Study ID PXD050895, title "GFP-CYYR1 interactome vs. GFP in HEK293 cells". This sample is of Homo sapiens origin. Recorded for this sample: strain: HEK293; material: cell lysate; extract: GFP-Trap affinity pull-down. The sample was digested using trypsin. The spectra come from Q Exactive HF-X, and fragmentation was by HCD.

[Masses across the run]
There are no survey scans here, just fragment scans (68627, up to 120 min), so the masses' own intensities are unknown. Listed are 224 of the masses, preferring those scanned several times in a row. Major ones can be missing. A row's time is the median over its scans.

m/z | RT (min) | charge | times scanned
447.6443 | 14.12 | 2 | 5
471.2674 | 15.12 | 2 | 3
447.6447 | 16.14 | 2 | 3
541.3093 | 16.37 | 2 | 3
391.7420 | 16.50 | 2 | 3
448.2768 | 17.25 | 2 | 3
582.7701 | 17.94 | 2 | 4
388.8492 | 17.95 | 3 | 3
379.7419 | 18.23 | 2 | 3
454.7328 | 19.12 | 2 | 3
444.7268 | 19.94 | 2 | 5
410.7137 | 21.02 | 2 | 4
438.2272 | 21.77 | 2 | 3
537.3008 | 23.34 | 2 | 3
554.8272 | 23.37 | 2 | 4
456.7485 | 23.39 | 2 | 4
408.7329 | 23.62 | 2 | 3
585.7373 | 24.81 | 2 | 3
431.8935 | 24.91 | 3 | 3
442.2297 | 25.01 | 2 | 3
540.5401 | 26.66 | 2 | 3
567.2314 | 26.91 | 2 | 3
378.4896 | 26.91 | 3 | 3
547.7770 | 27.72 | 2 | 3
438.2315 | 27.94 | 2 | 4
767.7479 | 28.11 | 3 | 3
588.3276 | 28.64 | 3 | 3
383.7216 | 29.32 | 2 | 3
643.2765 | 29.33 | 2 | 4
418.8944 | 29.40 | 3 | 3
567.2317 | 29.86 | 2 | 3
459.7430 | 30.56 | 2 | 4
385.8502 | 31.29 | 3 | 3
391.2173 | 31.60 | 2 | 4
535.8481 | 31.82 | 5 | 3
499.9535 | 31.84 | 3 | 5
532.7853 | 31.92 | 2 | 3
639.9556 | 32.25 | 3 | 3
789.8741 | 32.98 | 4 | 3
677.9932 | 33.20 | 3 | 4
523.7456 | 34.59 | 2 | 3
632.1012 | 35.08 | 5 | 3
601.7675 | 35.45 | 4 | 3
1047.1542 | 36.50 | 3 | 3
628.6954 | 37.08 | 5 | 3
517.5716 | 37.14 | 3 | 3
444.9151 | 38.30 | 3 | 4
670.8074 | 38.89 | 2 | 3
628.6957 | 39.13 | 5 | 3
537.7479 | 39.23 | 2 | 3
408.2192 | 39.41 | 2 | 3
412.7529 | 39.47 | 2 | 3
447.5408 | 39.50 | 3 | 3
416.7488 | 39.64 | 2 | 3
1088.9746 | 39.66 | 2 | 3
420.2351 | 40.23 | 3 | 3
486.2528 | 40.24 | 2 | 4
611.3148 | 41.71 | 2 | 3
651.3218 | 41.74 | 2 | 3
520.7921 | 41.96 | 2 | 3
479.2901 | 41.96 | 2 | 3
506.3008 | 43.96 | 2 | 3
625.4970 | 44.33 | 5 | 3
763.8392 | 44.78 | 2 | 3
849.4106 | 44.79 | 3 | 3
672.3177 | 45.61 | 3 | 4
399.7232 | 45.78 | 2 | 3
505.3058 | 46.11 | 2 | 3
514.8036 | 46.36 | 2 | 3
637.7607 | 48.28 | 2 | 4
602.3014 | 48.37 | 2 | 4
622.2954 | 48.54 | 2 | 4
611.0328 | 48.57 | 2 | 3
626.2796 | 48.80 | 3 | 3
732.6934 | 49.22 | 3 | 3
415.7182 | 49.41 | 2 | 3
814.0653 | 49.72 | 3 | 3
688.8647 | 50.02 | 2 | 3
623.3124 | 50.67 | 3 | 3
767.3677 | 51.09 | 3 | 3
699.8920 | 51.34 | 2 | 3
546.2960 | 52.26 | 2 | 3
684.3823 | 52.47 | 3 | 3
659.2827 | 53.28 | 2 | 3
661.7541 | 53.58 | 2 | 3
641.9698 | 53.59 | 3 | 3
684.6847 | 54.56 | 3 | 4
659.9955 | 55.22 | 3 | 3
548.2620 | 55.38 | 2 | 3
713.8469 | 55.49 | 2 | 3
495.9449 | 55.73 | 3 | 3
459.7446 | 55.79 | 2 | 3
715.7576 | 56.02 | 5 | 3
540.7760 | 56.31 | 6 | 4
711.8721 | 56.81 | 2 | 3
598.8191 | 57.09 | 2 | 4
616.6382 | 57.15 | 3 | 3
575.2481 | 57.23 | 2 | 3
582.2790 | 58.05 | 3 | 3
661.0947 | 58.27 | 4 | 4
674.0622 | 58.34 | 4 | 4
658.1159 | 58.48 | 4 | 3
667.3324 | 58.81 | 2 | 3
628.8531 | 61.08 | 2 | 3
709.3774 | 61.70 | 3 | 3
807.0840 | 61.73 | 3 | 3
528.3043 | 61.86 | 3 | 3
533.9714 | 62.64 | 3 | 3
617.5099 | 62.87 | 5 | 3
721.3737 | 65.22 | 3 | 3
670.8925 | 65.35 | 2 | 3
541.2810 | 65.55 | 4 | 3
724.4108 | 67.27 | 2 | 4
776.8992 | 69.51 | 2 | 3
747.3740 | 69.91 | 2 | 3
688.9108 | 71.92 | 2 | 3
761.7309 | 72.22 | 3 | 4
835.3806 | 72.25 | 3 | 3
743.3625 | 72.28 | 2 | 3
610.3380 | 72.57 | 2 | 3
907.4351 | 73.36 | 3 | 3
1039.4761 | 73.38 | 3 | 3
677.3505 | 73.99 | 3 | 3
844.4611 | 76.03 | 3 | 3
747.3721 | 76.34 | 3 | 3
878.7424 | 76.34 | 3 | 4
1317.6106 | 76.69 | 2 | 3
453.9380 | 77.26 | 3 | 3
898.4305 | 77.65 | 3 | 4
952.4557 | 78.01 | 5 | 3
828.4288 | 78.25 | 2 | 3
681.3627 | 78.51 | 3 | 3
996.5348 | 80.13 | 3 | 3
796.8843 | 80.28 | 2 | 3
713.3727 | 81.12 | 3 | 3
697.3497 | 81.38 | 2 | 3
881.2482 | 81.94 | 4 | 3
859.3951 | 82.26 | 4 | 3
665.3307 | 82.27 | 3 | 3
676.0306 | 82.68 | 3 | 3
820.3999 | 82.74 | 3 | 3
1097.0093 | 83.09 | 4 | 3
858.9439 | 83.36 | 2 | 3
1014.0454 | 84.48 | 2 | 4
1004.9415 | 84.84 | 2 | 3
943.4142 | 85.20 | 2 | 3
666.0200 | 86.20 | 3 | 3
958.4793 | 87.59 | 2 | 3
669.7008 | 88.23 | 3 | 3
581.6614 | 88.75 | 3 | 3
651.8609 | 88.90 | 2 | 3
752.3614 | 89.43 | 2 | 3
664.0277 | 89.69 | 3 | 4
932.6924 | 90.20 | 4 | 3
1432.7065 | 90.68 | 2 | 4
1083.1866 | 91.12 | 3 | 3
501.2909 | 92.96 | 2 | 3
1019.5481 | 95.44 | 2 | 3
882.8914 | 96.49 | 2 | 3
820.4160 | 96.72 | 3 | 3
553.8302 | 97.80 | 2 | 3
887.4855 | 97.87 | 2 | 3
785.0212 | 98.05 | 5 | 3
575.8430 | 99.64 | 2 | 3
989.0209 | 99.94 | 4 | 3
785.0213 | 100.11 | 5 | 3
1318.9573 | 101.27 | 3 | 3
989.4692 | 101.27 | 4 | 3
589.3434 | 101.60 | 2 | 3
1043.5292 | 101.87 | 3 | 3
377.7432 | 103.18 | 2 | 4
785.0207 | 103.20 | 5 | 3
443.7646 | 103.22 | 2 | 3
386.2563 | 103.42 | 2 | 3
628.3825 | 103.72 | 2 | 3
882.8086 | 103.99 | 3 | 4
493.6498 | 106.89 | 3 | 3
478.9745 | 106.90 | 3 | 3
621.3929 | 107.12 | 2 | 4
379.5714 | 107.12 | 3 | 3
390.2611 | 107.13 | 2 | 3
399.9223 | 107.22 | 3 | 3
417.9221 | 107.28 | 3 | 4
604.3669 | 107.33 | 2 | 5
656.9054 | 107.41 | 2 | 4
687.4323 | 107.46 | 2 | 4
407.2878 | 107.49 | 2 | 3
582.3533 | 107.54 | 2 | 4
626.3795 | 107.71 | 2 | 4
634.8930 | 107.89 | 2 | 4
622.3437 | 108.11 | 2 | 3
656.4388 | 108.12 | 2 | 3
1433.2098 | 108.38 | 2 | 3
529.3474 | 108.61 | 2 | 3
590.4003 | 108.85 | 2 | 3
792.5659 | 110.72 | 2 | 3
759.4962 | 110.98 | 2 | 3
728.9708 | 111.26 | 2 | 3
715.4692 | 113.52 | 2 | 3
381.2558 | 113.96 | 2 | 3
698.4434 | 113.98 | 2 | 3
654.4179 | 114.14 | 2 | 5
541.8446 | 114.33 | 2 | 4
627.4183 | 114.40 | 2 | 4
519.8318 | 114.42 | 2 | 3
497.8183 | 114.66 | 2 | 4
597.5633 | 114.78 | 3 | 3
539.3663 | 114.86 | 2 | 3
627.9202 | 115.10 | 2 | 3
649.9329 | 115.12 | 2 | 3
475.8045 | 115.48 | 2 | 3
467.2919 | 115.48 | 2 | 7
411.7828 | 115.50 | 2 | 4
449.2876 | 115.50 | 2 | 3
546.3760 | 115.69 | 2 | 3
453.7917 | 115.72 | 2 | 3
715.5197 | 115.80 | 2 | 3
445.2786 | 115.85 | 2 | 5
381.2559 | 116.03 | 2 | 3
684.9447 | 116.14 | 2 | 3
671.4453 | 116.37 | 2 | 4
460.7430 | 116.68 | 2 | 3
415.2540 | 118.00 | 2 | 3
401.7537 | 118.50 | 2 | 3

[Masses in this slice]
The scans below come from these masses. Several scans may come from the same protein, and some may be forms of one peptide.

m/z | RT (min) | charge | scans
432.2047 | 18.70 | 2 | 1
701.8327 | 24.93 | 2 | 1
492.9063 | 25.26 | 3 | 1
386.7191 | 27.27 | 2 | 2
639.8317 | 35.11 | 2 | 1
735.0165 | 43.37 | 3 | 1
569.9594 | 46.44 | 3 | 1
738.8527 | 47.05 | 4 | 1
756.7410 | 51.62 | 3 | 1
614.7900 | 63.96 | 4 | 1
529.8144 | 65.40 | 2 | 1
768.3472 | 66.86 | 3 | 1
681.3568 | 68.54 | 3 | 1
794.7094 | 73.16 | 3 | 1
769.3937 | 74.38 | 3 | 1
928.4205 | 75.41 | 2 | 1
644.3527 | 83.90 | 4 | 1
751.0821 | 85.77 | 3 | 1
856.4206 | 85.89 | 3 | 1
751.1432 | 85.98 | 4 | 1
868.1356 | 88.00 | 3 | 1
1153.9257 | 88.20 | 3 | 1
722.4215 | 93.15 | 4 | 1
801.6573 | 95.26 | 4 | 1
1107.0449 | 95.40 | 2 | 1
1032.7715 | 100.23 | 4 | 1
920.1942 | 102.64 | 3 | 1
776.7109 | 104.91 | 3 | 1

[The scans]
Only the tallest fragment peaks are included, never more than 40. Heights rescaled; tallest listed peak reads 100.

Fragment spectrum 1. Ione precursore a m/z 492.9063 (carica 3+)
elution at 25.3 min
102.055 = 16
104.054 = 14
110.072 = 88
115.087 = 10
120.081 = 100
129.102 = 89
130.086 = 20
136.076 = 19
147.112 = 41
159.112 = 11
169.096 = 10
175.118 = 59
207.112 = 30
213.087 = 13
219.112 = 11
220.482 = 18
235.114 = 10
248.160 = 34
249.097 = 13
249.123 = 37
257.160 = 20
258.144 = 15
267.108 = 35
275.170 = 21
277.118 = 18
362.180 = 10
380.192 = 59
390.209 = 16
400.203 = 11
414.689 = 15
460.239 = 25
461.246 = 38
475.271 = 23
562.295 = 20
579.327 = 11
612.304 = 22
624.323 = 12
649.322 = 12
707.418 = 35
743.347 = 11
Peaks accounted for: 147.112 y1; 275.170 y3; 612.304 y6; 743.347 y7; 129.102 y1-H2O; 130.086 y1-NH3; 257.160 y3-H2O; 258.144 y3-NH3; 460.239 b3-H2O; 102.055 immonium E; 104.054 immonium M; 110.072 immonium H; 136.076 immonium Y
Putative peptide: KYWQQMEAHAGK
How sure: highly likely
Protein: Zinc finger CCCH domain-containing protein 7B (ZC3H7B, Q9UGR2)

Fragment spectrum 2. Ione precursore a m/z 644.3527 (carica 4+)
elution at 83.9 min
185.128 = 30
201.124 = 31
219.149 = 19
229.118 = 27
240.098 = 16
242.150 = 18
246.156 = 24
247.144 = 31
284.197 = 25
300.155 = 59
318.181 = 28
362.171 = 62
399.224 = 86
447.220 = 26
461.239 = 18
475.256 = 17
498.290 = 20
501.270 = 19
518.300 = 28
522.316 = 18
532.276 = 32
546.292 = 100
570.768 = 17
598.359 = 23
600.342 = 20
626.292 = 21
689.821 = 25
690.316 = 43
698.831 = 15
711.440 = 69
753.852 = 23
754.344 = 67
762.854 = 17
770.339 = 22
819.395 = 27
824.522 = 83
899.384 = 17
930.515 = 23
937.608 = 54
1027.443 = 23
Peaks accounted for: 246.156 y2; 770.339 y6; 899.384 y7; 1027.443 y8; 570.768 y9^2; 698.831 y11^2; 762.854 y12^2; 819.395 y13^2; 598.359 b6; 711.440 b7; 824.522 b8; 937.608 b9; 689.821 y11-H2O^2; 690.316 y11-NH3^2; 753.852 y12-H2O^2; 754.344 y12-NH3^2; 242.150 int(LQ); 284.197 int(GLL); 300.155 int(LGE)
Putative peptide: KGLLGELILLQQQIQEHEEEAR
How sure: almost certain
Protein: Isoform 2 of Dynamin-like GTPase OPA1, mitochondrial (OPA1, O60313-2) (or a close relative)

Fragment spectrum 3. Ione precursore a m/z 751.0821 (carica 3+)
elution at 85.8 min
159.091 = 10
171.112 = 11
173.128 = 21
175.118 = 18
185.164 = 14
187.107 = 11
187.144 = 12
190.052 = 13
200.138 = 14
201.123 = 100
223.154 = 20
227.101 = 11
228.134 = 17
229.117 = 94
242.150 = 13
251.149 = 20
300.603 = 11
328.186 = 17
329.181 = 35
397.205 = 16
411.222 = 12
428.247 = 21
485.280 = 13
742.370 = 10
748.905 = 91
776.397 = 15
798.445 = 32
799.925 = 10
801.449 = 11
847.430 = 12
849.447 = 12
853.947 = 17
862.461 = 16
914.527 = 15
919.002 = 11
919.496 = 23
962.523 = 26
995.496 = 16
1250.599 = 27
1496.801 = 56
Peaks accounted for: 801.449 y7; 914.527 y8; 1496.801 y13; 748.905 y13^2; 798.445 y14^2; 862.461 y15^2; 919.002 y16^2; 962.523 y17^2; 229.117 b2; 328.186 b3; 853.947 y15-NH3^2; 397.205 b4-H2O; 201.123 a2; 187.107 int(VS); 200.138 int(QV-CO); 227.101 int(PE); 228.134 int(QV); 242.150 int(LQ); 329.181 int(SLQ); 428.247 int(VSLQ); 919.496 y16^2+i
Putative peptide: DLVSLQVPEEQVLNAALREK
How sure: highly likely
Protein: Protein phosphatase 1 regulatory subunit 35 (PPP1R35, Q8TAP8)

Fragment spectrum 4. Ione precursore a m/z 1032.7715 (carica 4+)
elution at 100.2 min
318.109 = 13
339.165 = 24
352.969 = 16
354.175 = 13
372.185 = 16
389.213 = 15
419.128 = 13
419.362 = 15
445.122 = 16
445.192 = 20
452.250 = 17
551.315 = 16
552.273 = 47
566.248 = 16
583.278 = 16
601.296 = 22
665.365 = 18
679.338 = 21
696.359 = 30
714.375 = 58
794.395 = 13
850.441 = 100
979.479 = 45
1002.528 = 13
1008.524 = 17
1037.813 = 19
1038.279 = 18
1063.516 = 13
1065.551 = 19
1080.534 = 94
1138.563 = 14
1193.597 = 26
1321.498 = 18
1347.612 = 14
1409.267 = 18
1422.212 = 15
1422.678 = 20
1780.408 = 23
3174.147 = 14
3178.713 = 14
Peaks accounted for: nothing assigned
Putative peptide: not identified

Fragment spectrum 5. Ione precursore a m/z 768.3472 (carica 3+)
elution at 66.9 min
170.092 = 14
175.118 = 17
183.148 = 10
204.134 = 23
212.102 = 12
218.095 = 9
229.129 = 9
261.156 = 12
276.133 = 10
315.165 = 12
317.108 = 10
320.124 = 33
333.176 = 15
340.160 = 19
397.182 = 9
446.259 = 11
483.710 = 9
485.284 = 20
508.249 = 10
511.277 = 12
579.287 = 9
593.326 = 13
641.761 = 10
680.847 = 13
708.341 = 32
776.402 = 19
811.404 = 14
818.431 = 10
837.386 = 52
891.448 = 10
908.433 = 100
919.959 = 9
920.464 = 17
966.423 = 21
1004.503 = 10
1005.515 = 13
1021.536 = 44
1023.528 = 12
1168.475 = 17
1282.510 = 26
Peaks accounted for: 204.134 y2; 333.176 y3; 446.259 y4; 593.326 y5; 908.433 y8; 508.249 b5; 579.287 b6; 708.341 b7; 966.423 b9; 483.710 b9^2; 1168.475 b11; 1282.510 b12; 641.761 b12^2; 315.165 y3-H2O; 1004.503 y9-NH3; 317.108 int(SDN)
Putative peptide: VAAHEAEEESDNIAEDFLEGK
How sure: almost certain
Protein: Vacuolar protein sorting-associated protein 37A (VPS37A, Q8NEZ2)

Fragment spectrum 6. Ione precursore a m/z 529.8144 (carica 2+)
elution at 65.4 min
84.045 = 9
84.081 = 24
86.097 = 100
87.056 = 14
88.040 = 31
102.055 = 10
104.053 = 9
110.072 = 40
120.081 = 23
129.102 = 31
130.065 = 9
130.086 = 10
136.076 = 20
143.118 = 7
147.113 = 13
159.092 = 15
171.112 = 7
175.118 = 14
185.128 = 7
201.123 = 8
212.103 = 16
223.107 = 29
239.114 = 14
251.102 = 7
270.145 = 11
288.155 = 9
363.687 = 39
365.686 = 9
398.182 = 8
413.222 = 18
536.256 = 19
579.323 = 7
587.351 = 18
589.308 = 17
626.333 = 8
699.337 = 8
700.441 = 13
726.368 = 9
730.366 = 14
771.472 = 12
Peaks accounted for: 175.118 y1; 587.351 y5; 700.441 y6; 771.472 y7; 288.155 b3; 270.145 b3-H2O; 84.045 immonium E-H2O; 86.097 immonium L/I; 102.055 immonium E
Putative peptide: SSLALGLELR
How sure: highly likely
Protein: Protein phosphatase 1 regulatory subunit 35 (PPP1R35, Q8TAP8)

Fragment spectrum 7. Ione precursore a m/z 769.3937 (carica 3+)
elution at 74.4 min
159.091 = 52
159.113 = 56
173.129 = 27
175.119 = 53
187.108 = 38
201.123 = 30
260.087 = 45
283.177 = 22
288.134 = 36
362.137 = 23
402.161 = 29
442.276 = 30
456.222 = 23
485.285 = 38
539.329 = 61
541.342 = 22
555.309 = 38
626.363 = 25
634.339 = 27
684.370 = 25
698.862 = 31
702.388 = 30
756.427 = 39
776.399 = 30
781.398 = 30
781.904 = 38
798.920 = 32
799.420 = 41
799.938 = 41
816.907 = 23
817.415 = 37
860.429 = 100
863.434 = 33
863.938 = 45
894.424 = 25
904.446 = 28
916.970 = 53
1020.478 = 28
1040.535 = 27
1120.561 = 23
Peaks accounted for: 175.119 y1; 684.370 y6; 1120.561 y10; 781.398 y15^2; 816.907 y16^2; 860.429 y17^2; 916.970 y18^2; 187.108 b2; 456.222 b4-H2O; 159.113 a2; 159.091 immonium W; 781.904 y15^2+i; 817.415 y16^2+i
Putative peptide: SVTWISAGLAEAGHLEGHCLVR
How sure: highly likely
Protein: F-box only protein 22 (FBXO22, Q8NEZ5)

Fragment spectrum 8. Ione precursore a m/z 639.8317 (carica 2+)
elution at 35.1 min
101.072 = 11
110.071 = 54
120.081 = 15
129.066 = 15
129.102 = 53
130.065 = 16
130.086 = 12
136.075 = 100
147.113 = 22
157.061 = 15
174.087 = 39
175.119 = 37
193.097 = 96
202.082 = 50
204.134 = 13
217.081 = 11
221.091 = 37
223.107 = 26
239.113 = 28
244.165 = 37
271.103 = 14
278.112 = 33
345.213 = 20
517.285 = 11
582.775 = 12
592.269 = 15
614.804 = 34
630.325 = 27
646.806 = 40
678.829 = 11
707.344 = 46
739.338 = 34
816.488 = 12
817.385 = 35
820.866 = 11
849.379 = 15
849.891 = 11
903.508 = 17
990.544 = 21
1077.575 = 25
Peaks accounted for: 147.113 y1; 244.165 y2; 345.213 y3; 816.488 y8; 903.508 y9; 990.544 y10; 1077.575 y11; 202.082 b2; 129.102 y1-H2O; 130.086 y1-NH3; 271.103 b3-H2O; 174.087 a2
Putative peptide: NSSSSGTSLLTPK
How sure: almost certain
Protein: CDKN2A-interacting protein (CDKN2AIP, Q9NXV6)

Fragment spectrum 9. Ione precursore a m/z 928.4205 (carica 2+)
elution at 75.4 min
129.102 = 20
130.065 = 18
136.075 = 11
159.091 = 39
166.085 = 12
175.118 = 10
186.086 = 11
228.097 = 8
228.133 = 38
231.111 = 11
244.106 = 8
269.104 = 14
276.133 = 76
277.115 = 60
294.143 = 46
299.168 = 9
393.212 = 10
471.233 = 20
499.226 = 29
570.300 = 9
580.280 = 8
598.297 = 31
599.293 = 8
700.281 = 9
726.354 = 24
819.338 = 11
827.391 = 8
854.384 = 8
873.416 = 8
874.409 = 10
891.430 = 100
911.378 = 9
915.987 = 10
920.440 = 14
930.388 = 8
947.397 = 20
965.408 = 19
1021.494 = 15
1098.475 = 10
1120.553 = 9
Peaks accounted for: 166.085 y1; 294.143 y2; 393.212 y3; 891.430 y8; 965.408 b10; 276.133 y2-H2O; 277.115 y2-NH3; 873.416 y8-H2O; 874.409 y8-NH3; 228.097 b3-H2O; 819.338 b9-H2O; 947.397 b10-H2O; 228.133 int(VQ); 244.106 int(GW); 471.233 int(GWVQ); 499.226 int(PGTGW); 598.297 int(PGTGWV); 159.091 immonium W
Putative peptide: STGSTSSQTQPGTGWVQF
How sure: highly likely
Protein: Adaptin ear-binding coat-associated protein 2 (NECAP2, Q9NVZ3)

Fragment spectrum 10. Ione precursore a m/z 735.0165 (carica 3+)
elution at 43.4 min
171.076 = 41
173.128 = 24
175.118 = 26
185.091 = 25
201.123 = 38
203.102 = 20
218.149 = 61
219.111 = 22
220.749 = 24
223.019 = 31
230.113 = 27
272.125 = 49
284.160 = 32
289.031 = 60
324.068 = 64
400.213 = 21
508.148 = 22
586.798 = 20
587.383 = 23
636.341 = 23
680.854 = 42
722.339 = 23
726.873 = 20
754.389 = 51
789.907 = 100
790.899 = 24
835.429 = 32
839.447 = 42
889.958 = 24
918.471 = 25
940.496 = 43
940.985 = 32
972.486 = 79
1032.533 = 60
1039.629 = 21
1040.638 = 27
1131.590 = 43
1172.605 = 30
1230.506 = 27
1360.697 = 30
Peaks accounted for: 218.149 y2; 587.383 y6; 918.471 y9; 1032.533 y10; 1131.590 y11; 1360.697 y13; 680.854 y13^2; 754.389 y14^2; 789.907 y15^2; 839.447 y16^2; 889.958 y17^2; 940.496 y18^2; 324.068 b2; 201.123 y2-NH3; 508.148 b4-H2O; 185.091 int(TT-H2O); 203.102 int(TT); 219.111 int(AF); 230.113 int(TQ)
Putative peptide: TC(+119.00)TTVAFTQVNSEDKGALAK
How sure: highly likely
Protein: Large ribosomal subunit protein eL8 (RPL7A, P62424)

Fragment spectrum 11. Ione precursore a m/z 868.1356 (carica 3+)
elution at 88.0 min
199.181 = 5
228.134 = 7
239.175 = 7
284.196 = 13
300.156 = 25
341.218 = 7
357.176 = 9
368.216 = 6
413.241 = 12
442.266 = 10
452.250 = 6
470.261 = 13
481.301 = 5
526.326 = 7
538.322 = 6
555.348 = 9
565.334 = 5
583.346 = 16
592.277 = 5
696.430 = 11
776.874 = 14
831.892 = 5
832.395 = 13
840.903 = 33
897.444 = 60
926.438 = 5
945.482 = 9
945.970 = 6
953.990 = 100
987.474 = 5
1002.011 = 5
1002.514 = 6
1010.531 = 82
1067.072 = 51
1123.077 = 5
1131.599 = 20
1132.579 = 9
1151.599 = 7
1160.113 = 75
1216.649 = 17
Peaks accounted for: 926.438 y7; 592.277 y9^2; 776.874 y12^2; 840.903 y13^2; 897.444 y14^2; 953.990 y15^2; 1010.531 y16^2; 1067.072 y17^2; 1131.599 y18^2; 1160.113 y19^2; 1216.649 y20^2; 284.196 b3; 341.218 b4; 470.261 b5; 583.346 b6; 696.430 b7; 831.892 y13-H2O^2; 832.395 y13-NH3^2; 945.482 y15-NH3^2; 1002.011 y16-NH3^2; 1123.077 y18-NH3^2; 1151.599 y19-NH3^2; 452.250 b5-H2O; 565.334 b6-H2O; 442.266 a5; 555.348 a6; 300.156 int(LGE); 413.241 int(LLGE); 1002.514 y16-NH3^2+i
Putative peptide: GLLGELILLQQQIQEHEEEARR
How sure: almost certain
Protein: Isoform 2 of Dynamin-like GTPase OPA1, mitochondrial (OPA1, O60313-2) (or a close relative)

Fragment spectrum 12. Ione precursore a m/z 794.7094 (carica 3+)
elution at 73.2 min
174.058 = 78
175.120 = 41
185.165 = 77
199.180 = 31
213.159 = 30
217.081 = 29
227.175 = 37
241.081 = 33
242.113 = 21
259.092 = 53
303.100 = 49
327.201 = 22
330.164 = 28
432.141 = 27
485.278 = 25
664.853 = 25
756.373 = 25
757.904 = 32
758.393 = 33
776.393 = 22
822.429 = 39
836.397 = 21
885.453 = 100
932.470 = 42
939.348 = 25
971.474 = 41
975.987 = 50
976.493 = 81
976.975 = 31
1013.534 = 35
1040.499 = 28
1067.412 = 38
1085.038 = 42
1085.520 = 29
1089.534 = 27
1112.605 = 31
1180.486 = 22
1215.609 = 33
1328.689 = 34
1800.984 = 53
Peaks accounted for: 175.120 y1; 885.453 y7; 1013.534 y8; 1112.605 y9; 1215.609 y10; 1328.689 y11; 664.853 y11^2; 757.904 y13^2; 822.429 y14^2; 932.470 y16^2; 975.987 y17^2; 1040.499 y18^2; 174.058 b1; 303.100 b2; 432.141 b3; 185.165 int(VL-CO); 213.159 int(VL); 217.081 int(ES); 241.081 int(EE-H2O); 259.092 int(EE); 976.493 y17^2+i
Putative peptide: (+42.01)-MEESGYESVLCVKPDVHVYR
How sure: almost certain
Protein: Adaptin ear-binding coat-associated protein 2 (NECAP2, Q9NVZ3)

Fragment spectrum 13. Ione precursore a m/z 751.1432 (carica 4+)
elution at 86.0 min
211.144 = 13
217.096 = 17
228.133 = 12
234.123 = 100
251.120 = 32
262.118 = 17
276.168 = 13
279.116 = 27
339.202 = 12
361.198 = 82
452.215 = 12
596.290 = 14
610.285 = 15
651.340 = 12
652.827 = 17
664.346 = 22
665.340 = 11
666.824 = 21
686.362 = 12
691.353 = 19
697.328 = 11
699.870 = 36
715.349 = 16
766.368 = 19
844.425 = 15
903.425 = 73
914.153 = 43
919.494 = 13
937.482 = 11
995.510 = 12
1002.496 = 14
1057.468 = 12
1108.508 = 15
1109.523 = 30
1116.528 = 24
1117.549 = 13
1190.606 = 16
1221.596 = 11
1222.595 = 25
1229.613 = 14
Peaks accounted for: 361.198 y2; 691.353 y5; 903.425 y7; 452.215 y7^2; 1002.496 y8; 1116.528 y9; 1229.613 y10; 914.153 y24^3; 262.118 b2; 234.123 a2; 211.144 int(PL); 228.133 int(LN); 339.202 int(PLQ)
Putative peptide: NFPLQFGREVLASEAILNVPDKSDWR
How sure: highly likely
Protein: CWF19-like protein 1 (CWF19L1, Q69YN2)

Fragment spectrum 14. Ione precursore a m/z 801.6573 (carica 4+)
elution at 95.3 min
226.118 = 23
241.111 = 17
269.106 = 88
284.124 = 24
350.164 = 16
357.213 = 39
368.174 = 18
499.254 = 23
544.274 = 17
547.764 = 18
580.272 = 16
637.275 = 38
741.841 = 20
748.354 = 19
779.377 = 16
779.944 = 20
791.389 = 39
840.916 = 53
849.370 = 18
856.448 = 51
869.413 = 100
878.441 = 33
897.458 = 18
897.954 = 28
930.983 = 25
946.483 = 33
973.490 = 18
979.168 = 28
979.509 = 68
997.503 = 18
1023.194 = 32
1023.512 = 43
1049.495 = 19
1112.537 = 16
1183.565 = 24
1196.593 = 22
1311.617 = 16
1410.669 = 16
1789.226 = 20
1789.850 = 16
Peaks accounted for: 869.413 y7; 997.503 y8; 499.254 y8^2; 1112.537 y9; 1183.565 y10; 1311.617 y11; 856.448 y21^3; 979.168 y25^3; 269.106 b2; 368.174 b3; 637.275 b6; 741.841 b12^2; 791.389 b13^2; 840.916 b14^2; 897.458 b15^2; 979.509 y8-H2O; 547.764 y9-H2O^2; 350.164 b3-H2O; 241.111 a2; 580.272 int(PSFFT); 897.954 b15^2+i
Putative peptide: HMVGPDWRQLFDVVIVQADKPSFFTDR
How sure: highly likely
Protein: 5'-nucleotidase domain-containing protein 2 (NT5DC2, Q9H857)

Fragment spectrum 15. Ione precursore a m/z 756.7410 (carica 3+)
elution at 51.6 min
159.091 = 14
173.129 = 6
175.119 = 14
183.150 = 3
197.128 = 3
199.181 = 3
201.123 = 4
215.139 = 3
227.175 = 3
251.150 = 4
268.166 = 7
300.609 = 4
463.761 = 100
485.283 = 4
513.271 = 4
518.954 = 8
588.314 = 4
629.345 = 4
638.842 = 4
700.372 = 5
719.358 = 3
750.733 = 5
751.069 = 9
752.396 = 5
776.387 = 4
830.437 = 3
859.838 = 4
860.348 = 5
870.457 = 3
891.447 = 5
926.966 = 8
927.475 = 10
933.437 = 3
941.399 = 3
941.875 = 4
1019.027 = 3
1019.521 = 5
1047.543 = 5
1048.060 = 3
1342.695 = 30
Peaks accounted for: 175.119 y1; 463.761 y9^2; 215.139 b2; 870.457 b8; 1342.695 b12; 700.372 b13^2; 1047.543 b20^2; 891.447 y16-NH3^2; 926.966 y17-NH3^2; 1019.027 y19-NH3^2; 197.128 b2-H2O; 268.166 b3-H2O; 750.733 p-H2O^3; 751.069 p-NH3^3; 927.475 y17-NH3^2+i; 1019.521 y19-NH3^2+i
Putative peptide: LTALAEDRPLFDGPSRPSVAR
How sure: highly likely
Protein: Pre-mRNA cleavage complex 2 protein Pcf11 (PCF11, O94913)

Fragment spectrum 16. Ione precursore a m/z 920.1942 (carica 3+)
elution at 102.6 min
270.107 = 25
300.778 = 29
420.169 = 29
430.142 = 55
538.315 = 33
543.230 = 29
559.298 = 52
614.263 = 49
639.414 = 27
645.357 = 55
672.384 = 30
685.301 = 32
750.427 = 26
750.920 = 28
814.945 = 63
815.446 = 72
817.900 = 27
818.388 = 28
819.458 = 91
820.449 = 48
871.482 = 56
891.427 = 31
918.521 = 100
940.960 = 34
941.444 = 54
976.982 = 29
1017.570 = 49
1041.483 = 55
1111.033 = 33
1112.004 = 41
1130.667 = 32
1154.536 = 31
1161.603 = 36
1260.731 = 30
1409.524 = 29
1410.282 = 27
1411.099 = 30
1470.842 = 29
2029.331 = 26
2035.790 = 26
Peaks accounted for: 559.298 y5; 672.384 y6; 819.458 y7; 918.521 y8; 1017.570 y9; 1130.667 y10; 639.414 b6; 538.315 b10^2; 645.357 b12^2; 750.427 b14^2; 814.945 b15^2; 871.482 b16^2; 815.446 b15^2+i
Putative peptide: KAQLVVIAHDVDPIELVVFLPALCR
How sure: highly likely
Protein: Large ribosomal subunit protein eL8 (RPL7A, P62424)

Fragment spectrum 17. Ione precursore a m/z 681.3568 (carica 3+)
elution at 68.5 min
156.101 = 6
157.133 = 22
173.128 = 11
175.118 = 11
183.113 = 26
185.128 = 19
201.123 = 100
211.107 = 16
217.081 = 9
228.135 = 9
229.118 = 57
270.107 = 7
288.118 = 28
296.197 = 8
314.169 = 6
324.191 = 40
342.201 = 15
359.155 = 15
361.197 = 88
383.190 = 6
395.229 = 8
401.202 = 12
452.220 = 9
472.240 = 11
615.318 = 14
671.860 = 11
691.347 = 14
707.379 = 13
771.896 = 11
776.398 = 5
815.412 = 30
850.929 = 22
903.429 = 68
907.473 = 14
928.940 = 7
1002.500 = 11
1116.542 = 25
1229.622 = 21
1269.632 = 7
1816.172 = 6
Relative to scan 13, this peptide measures about 959.50 Da lighter. Shared peaks include that scan's y2, y5, y7, y7^2, y8, y9 and y10.
Peaks accounted for: 175.118 y1; 361.197 y2; 691.347 y5; 903.429 y7; 452.220 y7^2; 1002.500 y8; 1116.542 y9; 1229.622 y10; 615.318 y10^2; 671.860 y11^2; 707.379 y12^2; 771.896 y13^2; 815.412 y14^2; 850.929 y15^2; 907.473 y16^2; 229.118 b2; 342.201 b3; 211.107 b2-H2O; 324.191 b3-H2O; 395.229 b4-H2O; 201.123 a2; 157.133 int(LA-CO); 185.128 int(LA); 217.081 int(SE); 228.135 int(LN); 270.107 int(ASE-H2O); 288.118 int(ASE); 314.169 int(EAI); 359.155 int(ASEA); 401.202 int(LASE)
Putative peptide: EVLASEAILNVPDKSDWR
How sure: almost certain
Protein: CWF19-like protein 1 (CWF19L1, Q69YN2)

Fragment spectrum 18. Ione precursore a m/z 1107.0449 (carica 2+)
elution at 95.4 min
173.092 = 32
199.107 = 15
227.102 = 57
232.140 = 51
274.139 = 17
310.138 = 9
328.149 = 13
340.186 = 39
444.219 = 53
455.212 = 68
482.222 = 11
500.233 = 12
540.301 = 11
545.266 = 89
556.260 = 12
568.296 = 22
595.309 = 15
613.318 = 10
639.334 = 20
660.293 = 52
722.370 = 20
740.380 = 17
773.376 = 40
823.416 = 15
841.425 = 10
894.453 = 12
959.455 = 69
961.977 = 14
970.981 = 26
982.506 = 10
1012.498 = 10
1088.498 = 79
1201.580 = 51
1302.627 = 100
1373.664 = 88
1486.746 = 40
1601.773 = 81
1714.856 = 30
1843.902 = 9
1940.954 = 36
Peaks accounted for: nothing assigned
Putative peptide: no confident match

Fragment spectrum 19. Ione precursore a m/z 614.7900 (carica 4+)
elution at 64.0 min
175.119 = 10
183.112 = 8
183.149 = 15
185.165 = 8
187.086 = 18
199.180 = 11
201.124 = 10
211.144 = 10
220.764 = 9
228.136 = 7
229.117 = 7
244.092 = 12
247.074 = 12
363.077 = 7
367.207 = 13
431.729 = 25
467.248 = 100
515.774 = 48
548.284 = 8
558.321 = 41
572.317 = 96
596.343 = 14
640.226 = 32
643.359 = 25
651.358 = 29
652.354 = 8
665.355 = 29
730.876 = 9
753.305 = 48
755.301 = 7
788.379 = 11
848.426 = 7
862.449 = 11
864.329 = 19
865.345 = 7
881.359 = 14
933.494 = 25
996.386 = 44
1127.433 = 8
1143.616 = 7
Peaks accounted for: 640.226 y6; 753.305 y7; 881.359 y8; 996.386 y9; 1127.433 y10; 596.343 b5; 367.207 b6^2; 862.449 b7; 431.729 b7^2; 933.494 b8; 467.248 b8^2; 515.774 b9^2; 1143.616 b10; 572.317 b10^2; 665.355 b11^2; 730.876 b12^2; 788.379 b13^2; 864.329 y8-NH3; 183.149 int(PL-CO); 211.144 int(PL); 244.092 int(DQ); 247.074 int(MD)
Putative peptide: RTPLQHEAPLWMDQLCT(-18.01)GCM(+15.99)K
How sure: highly likely
Protein: 5'-nucleotidase domain-containing protein 2 (NT5DC2, Q9H857)

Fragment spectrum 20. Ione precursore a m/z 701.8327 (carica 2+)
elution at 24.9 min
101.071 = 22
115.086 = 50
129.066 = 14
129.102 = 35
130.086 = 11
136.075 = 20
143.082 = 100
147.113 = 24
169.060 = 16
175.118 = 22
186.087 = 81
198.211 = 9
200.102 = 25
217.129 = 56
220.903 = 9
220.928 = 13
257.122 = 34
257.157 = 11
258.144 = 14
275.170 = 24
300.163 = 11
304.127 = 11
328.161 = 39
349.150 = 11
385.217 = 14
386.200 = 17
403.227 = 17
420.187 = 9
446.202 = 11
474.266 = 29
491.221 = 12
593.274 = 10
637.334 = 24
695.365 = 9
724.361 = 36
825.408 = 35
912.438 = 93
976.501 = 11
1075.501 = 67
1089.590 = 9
Peaks accounted for: 147.113 y1; 275.170 y2; 403.227 y3; 474.266 y4; 637.334 y5; 724.361 y6; 825.408 y7; 912.438 y8; 1075.501 y9; 143.082 b2; 200.102 b3; 328.161 b4; 491.221 b5; 129.102 y1-H2O; 130.086 y1-NH3; 258.144 y2-NH3; 385.217 y3-H2O; 386.200 y3-NH3; 593.274 y10-H2O^2; 115.086 a2; 129.066 int(AG); 186.087 int(GQ); 257.122 int(QQ); 349.150 int(GQY); 420.187 int(AGQY); 101.071 immonium Q; 136.075 immonium Y
Putative peptide: AAGQYSTSYAQQK
How sure: almost certain
Protein: Isoform 2 of Dynamin-like GTPase OPA1, mitochondrial (OPA1, O60313-2) (or a close relative)

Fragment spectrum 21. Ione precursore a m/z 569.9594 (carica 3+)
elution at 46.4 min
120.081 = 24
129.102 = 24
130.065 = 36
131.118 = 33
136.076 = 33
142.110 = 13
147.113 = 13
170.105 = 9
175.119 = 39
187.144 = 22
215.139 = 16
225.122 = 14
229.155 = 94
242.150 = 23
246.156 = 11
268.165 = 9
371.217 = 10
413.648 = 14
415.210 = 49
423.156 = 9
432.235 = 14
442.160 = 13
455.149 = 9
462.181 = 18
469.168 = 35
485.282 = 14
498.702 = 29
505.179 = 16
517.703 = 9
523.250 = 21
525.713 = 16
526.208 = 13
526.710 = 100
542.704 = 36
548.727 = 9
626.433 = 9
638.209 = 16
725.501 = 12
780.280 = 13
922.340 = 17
Peaks accounted for: 229.155 y2; 242.150 b2; 225.122 b2-NH3; 120.081 immonium F
Putative peptide: LQQAIAM(+15.99)HSQFHAPL
How sure: about even
Protein: Vacuolar protein sorting-associated protein 37A (VPS37A, Q8NEZ2), if the peptide is right

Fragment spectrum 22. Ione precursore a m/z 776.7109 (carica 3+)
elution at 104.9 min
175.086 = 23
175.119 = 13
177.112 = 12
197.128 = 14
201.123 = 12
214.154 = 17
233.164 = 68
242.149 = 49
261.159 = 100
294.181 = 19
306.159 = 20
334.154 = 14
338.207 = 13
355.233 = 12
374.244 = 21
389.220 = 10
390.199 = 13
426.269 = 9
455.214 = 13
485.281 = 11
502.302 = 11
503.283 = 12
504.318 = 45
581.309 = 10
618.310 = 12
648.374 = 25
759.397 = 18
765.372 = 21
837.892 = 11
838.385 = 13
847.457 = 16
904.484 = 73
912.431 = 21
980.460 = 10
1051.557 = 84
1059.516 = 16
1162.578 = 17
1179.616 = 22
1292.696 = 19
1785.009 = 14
Peaks accounted for: 390.199 y3; 503.283 y4; 618.310 y5; 765.372 y6; 912.431 y7; 1059.516 y8; 242.149 b2; 355.233 b3; 426.269 b4; 485.281 y4-H2O; 338.207 b3-NH3; 214.154 a2; 455.214 int(PVEE)
Putative peptide: QILAPVEESACQFFFDLNEK
How sure: highly likely
Protein: CWF19-like protein 1 (CWF19L1, Q69YN2)

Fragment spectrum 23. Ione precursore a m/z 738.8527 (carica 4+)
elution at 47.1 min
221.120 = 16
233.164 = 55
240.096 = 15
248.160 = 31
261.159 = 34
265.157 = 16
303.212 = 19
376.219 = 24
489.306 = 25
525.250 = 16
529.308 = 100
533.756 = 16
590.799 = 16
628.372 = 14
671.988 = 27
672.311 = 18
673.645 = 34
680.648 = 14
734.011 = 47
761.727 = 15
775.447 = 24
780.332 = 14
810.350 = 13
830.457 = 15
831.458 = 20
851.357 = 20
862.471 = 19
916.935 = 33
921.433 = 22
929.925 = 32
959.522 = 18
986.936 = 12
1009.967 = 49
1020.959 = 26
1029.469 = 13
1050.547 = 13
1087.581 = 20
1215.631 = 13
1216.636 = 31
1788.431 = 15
Peaks accounted for: 303.212 y2; 529.308 y4; 265.157 y4^2; 628.372 y5; 775.447 y6; 862.471 y7; 1050.547 y9; 810.350 b14^2
Putative peptide: MSSEMHSLHNHLQSPWSTSFVPEKR
How sure: highly likely
Protein: ORC ubiquitin ligase 1 (OBI1, Q5W0B1)

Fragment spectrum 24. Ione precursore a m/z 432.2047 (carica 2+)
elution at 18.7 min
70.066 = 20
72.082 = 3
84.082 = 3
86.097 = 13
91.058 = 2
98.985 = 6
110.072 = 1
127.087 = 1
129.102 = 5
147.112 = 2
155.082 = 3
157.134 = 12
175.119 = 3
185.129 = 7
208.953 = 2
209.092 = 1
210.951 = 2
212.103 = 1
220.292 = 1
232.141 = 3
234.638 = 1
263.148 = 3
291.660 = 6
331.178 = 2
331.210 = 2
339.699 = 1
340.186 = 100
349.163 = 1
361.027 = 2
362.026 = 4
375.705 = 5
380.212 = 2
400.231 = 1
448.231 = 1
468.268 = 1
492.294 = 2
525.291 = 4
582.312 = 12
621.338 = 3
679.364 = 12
Peaks accounted for: 175.119 y1; 400.231 y4; 70.066 immonium P
Putative peptide: ASSSMGAPR
How sure: highly likely
Protein: Zinc finger CCCH domain-containing protein 7B (ZC3H7B, Q9UGR2)

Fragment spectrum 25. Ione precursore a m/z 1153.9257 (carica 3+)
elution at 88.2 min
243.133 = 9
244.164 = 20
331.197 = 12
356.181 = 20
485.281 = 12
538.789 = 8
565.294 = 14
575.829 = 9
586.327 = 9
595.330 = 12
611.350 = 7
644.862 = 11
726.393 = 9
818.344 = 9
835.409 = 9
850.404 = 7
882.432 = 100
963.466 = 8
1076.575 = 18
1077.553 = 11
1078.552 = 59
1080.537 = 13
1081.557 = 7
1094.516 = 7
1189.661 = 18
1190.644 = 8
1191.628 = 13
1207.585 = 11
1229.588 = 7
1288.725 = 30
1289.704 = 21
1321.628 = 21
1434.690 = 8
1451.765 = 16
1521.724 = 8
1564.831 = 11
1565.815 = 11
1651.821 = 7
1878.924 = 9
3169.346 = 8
Peaks accounted for: 244.164 y2; 331.197 y3; 565.294 y5; 882.432 y8; 1078.552 y10; 1207.585 y11; 1321.628 y12; 1076.575 b11; 538.789 b11^2; 1189.661 b12; 595.330 b12^2; 1288.725 b13; 644.862 b13^2; 1451.765 b14; 726.393 b14^2; 1191.628 b23^2; 586.327 b6-H2O
Putative peptide: KGIFTGSSGLQIVYLSGTESLNEPVPGYSFSPK
How sure: highly likely
Protein: CWF19-like protein 1 (CWF19L1, Q69YN2)

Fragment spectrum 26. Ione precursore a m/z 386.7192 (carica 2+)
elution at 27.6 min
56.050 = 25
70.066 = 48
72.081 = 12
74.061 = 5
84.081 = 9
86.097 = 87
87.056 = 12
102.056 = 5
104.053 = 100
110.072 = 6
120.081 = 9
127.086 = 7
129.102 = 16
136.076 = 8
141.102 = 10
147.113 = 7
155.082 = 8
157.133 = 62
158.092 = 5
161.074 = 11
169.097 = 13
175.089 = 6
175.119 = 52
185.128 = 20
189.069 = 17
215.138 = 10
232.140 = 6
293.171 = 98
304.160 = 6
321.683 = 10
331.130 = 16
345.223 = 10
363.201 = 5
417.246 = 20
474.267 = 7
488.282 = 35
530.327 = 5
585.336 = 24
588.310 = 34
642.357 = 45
Peaks accounted for: 175.119 y1; 232.140 y2; 345.223 y3; 474.267 y4; 588.310 y5; 185.128 b2; 158.092 y1-NH3; 157.133 a2; 86.097 immonium L/I; 87.056 immonium N; 102.056 immonium E
Putative peptide: ALNELGR
How sure: almost certain
Protein: Zinc finger CCCH domain-containing protein 7B (ZC3H7B, Q9UGR2)

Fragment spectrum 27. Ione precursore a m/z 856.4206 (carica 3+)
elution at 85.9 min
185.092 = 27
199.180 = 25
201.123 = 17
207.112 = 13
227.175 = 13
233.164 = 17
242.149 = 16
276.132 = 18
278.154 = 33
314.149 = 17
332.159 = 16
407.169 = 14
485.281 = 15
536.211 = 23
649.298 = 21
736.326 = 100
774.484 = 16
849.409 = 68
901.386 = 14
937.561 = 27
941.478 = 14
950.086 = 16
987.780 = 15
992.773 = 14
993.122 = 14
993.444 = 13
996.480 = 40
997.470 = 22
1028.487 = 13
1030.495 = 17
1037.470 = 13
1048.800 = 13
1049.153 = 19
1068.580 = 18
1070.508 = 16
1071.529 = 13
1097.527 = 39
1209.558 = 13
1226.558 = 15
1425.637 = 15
Peaks accounted for: 407.169 y3; 536.211 y4; 649.298 y5; 736.326 y6; 849.409 y7; 996.480 y8; 1097.527 y9; 1226.558 y10; 227.175 b2; 774.484 b7; 1068.580 b9; 199.180 a2; 201.123 int(TV)
Putative peptide: ILPHTVLYMADSETFISLEECR
How sure: almost certain
Protein: F-box only protein 22 (FBXO22, Q8NEZ5)

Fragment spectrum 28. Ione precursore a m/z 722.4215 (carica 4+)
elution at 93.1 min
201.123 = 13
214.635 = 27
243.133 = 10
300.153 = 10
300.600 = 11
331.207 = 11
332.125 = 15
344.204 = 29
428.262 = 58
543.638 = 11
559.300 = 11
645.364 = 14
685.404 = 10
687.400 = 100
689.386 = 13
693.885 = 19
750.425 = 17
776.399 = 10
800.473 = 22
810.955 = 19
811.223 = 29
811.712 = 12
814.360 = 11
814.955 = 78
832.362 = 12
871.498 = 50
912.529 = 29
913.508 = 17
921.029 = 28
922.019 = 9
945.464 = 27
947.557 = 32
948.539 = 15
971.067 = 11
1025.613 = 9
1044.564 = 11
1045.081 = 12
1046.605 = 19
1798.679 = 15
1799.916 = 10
Compared with scan 16, this peptide measures about 128.10 Da heavier. Recurring here: scan 16's b12^2, b14^2, b15^2 and b16^2. Moved by the same mass: scan 16's y5 to 687.400 (y6 here), y6 to 800.473 (y7 here), y7 to 947.557 (y8 here), y8 to 1046.605 (y9 here).
Peaks accounted for: 687.400 y6; 344.204 y6^2; 800.473 y7; 947.557 y8; 1046.605 y9; 645.364 b12^2; 693.885 b13^2; 750.425 b14^2; 814.955 b15^2; 543.638 b15^3; 871.498 b16^2; 921.029 b17^2; 685.404 y12-H2O^2; 912.529 b17-NH3^2; 243.133 int(IE)
Putative peptide: KAQLVVIAHDVDPIELVVFLPALCRK
How sure: highly likely
Protein: Large ribosomal subunit protein eL8 (RPL7A, P62424)

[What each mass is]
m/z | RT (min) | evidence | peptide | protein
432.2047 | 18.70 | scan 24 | ASSSMGAPR | ZC3H7B
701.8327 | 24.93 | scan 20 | AAGQYSTSYAQQK | OPA1 (or a close relative)
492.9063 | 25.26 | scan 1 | KYWQQMEAHAGK | ZC3H7B
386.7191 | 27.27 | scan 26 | ALNELGR | ZC3H7B
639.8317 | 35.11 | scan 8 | NSSSSGTSLLTPK | CDKN2AIP
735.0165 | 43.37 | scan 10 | TC(+119.00)TTVAFTQVNSEDKGALAK | RPL7A
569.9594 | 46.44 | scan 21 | LQQAIAM(+15.99)HSQFHAPL (uncertain) | VPS37A, if the peptide is right
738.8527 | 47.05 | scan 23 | MSSEMHSLHNHLQSPWSTSFVPEKR | OBI1
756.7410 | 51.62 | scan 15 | LTALAEDRPLFDGPSRPSVAR | PCF11
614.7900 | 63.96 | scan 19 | RTPLQHEAPLWMDQLCT(-18.01)GCM(+15.99)K | NT5DC2
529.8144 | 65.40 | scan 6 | SSLALGLELR | PPP1R35
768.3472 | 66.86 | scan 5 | VAAHEAEEESDNIAEDFLEGK | VPS37A
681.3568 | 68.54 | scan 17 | EVLASEAILNVPDKSDWR | CWF19L1
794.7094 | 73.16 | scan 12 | (+42.01)-MEESGYESVLCVKPDVHVYR | NECAP2
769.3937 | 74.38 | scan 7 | SVTWISAGLAEAGHLEGHCLVR | FBXO22
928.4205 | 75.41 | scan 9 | STGSTSSQTQPGTGWVQF | NECAP2
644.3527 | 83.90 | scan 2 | KGLLGELILLQQQIQEHEEEAR | OPA1 (or a close relative)
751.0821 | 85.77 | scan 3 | DLVSLQVPEEQVLNAALREK | PPP1R35
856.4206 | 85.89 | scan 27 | ILPHTVLYMADSETFISLEECR | FBXO22
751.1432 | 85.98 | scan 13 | NFPLQFGREVLASEAILNVPDKSDWR | CWF19L1
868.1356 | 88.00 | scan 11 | GLLGELILLQQQIQEHEEEARR | OPA1 (or a close relative)
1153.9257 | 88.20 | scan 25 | KGIFTGSSGLQIVYLSGTESLNEPVPGYSFSPK | CWF19L1
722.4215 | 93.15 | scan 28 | KAQLVVIAHDVDPIELVVFLPALCRK | RPL7A
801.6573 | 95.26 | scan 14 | HMVGPDWRQLFDVVIVQADKPSFFTDR | NT5DC2
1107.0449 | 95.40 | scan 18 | unlabelled | -
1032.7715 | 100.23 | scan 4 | unlabelled | -
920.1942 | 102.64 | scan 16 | KAQLVVIAHDVDPIELVVFLPALCR | RPL7A
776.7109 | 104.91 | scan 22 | QILAPVEESACQFFFDLNEK | CWF19L1

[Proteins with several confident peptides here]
- Scans 1, 24 and 26: 3 peptides of Zinc finger CCCH domain-containing protein 7B (ZC3H7B, Q9UGR2). These scans cover residues 125-131 and 662-682 of its 977 residues.
- Scans 2, 11 and 20: 3 peptides of Isoform 2 of Dynamin-like GTPase OPA1, mitochondrial (OPA1, O60313-2). These scans cover residues 208-243 of its 997 residues. Each could also come from a close relative.
- Scans 3 and 6: 2 peptides of Protein phosphatase 1 regulatory subunit 35 (PPP1R35, Q8TAP8). These scans cover residues 108-117 and 163-182 of its 253 residues.
- Scans 7 and 27: 2 peptides of F-box only protein 22 (FBXO22, Q8NEZ5). These scans cover residues 65-86 and 97-118 of its 403 residues.
- Scans 9 and 12: 2 peptides of Adaptin ear-binding coat-associated protein 2 (NECAP2, Q9NVZ3). These scans cover residues 1-20 and 246-263 of its 263 residues.
- Scans 10, 16 and 28: 3 peptides of Large ribosomal subunit protein eL8 (RPL7A, P62424). These scans cover residues 151-176 and 198-217 of its 266 residues.
- Scans 13, 17, 22 and 25: 4 peptides of CWF19-like protein 1 (CWF19L1, Q69YN2). These scans cover residues 99-131, 278-297 and 484-509 of its 538 residues.
- Scans 14 and 19: 2 peptides of 5'-nucleotidase domain-containing protein 2 (NT5DC2, Q9H857). These scans cover residues 281-307 and 489-509 of its 520 residues.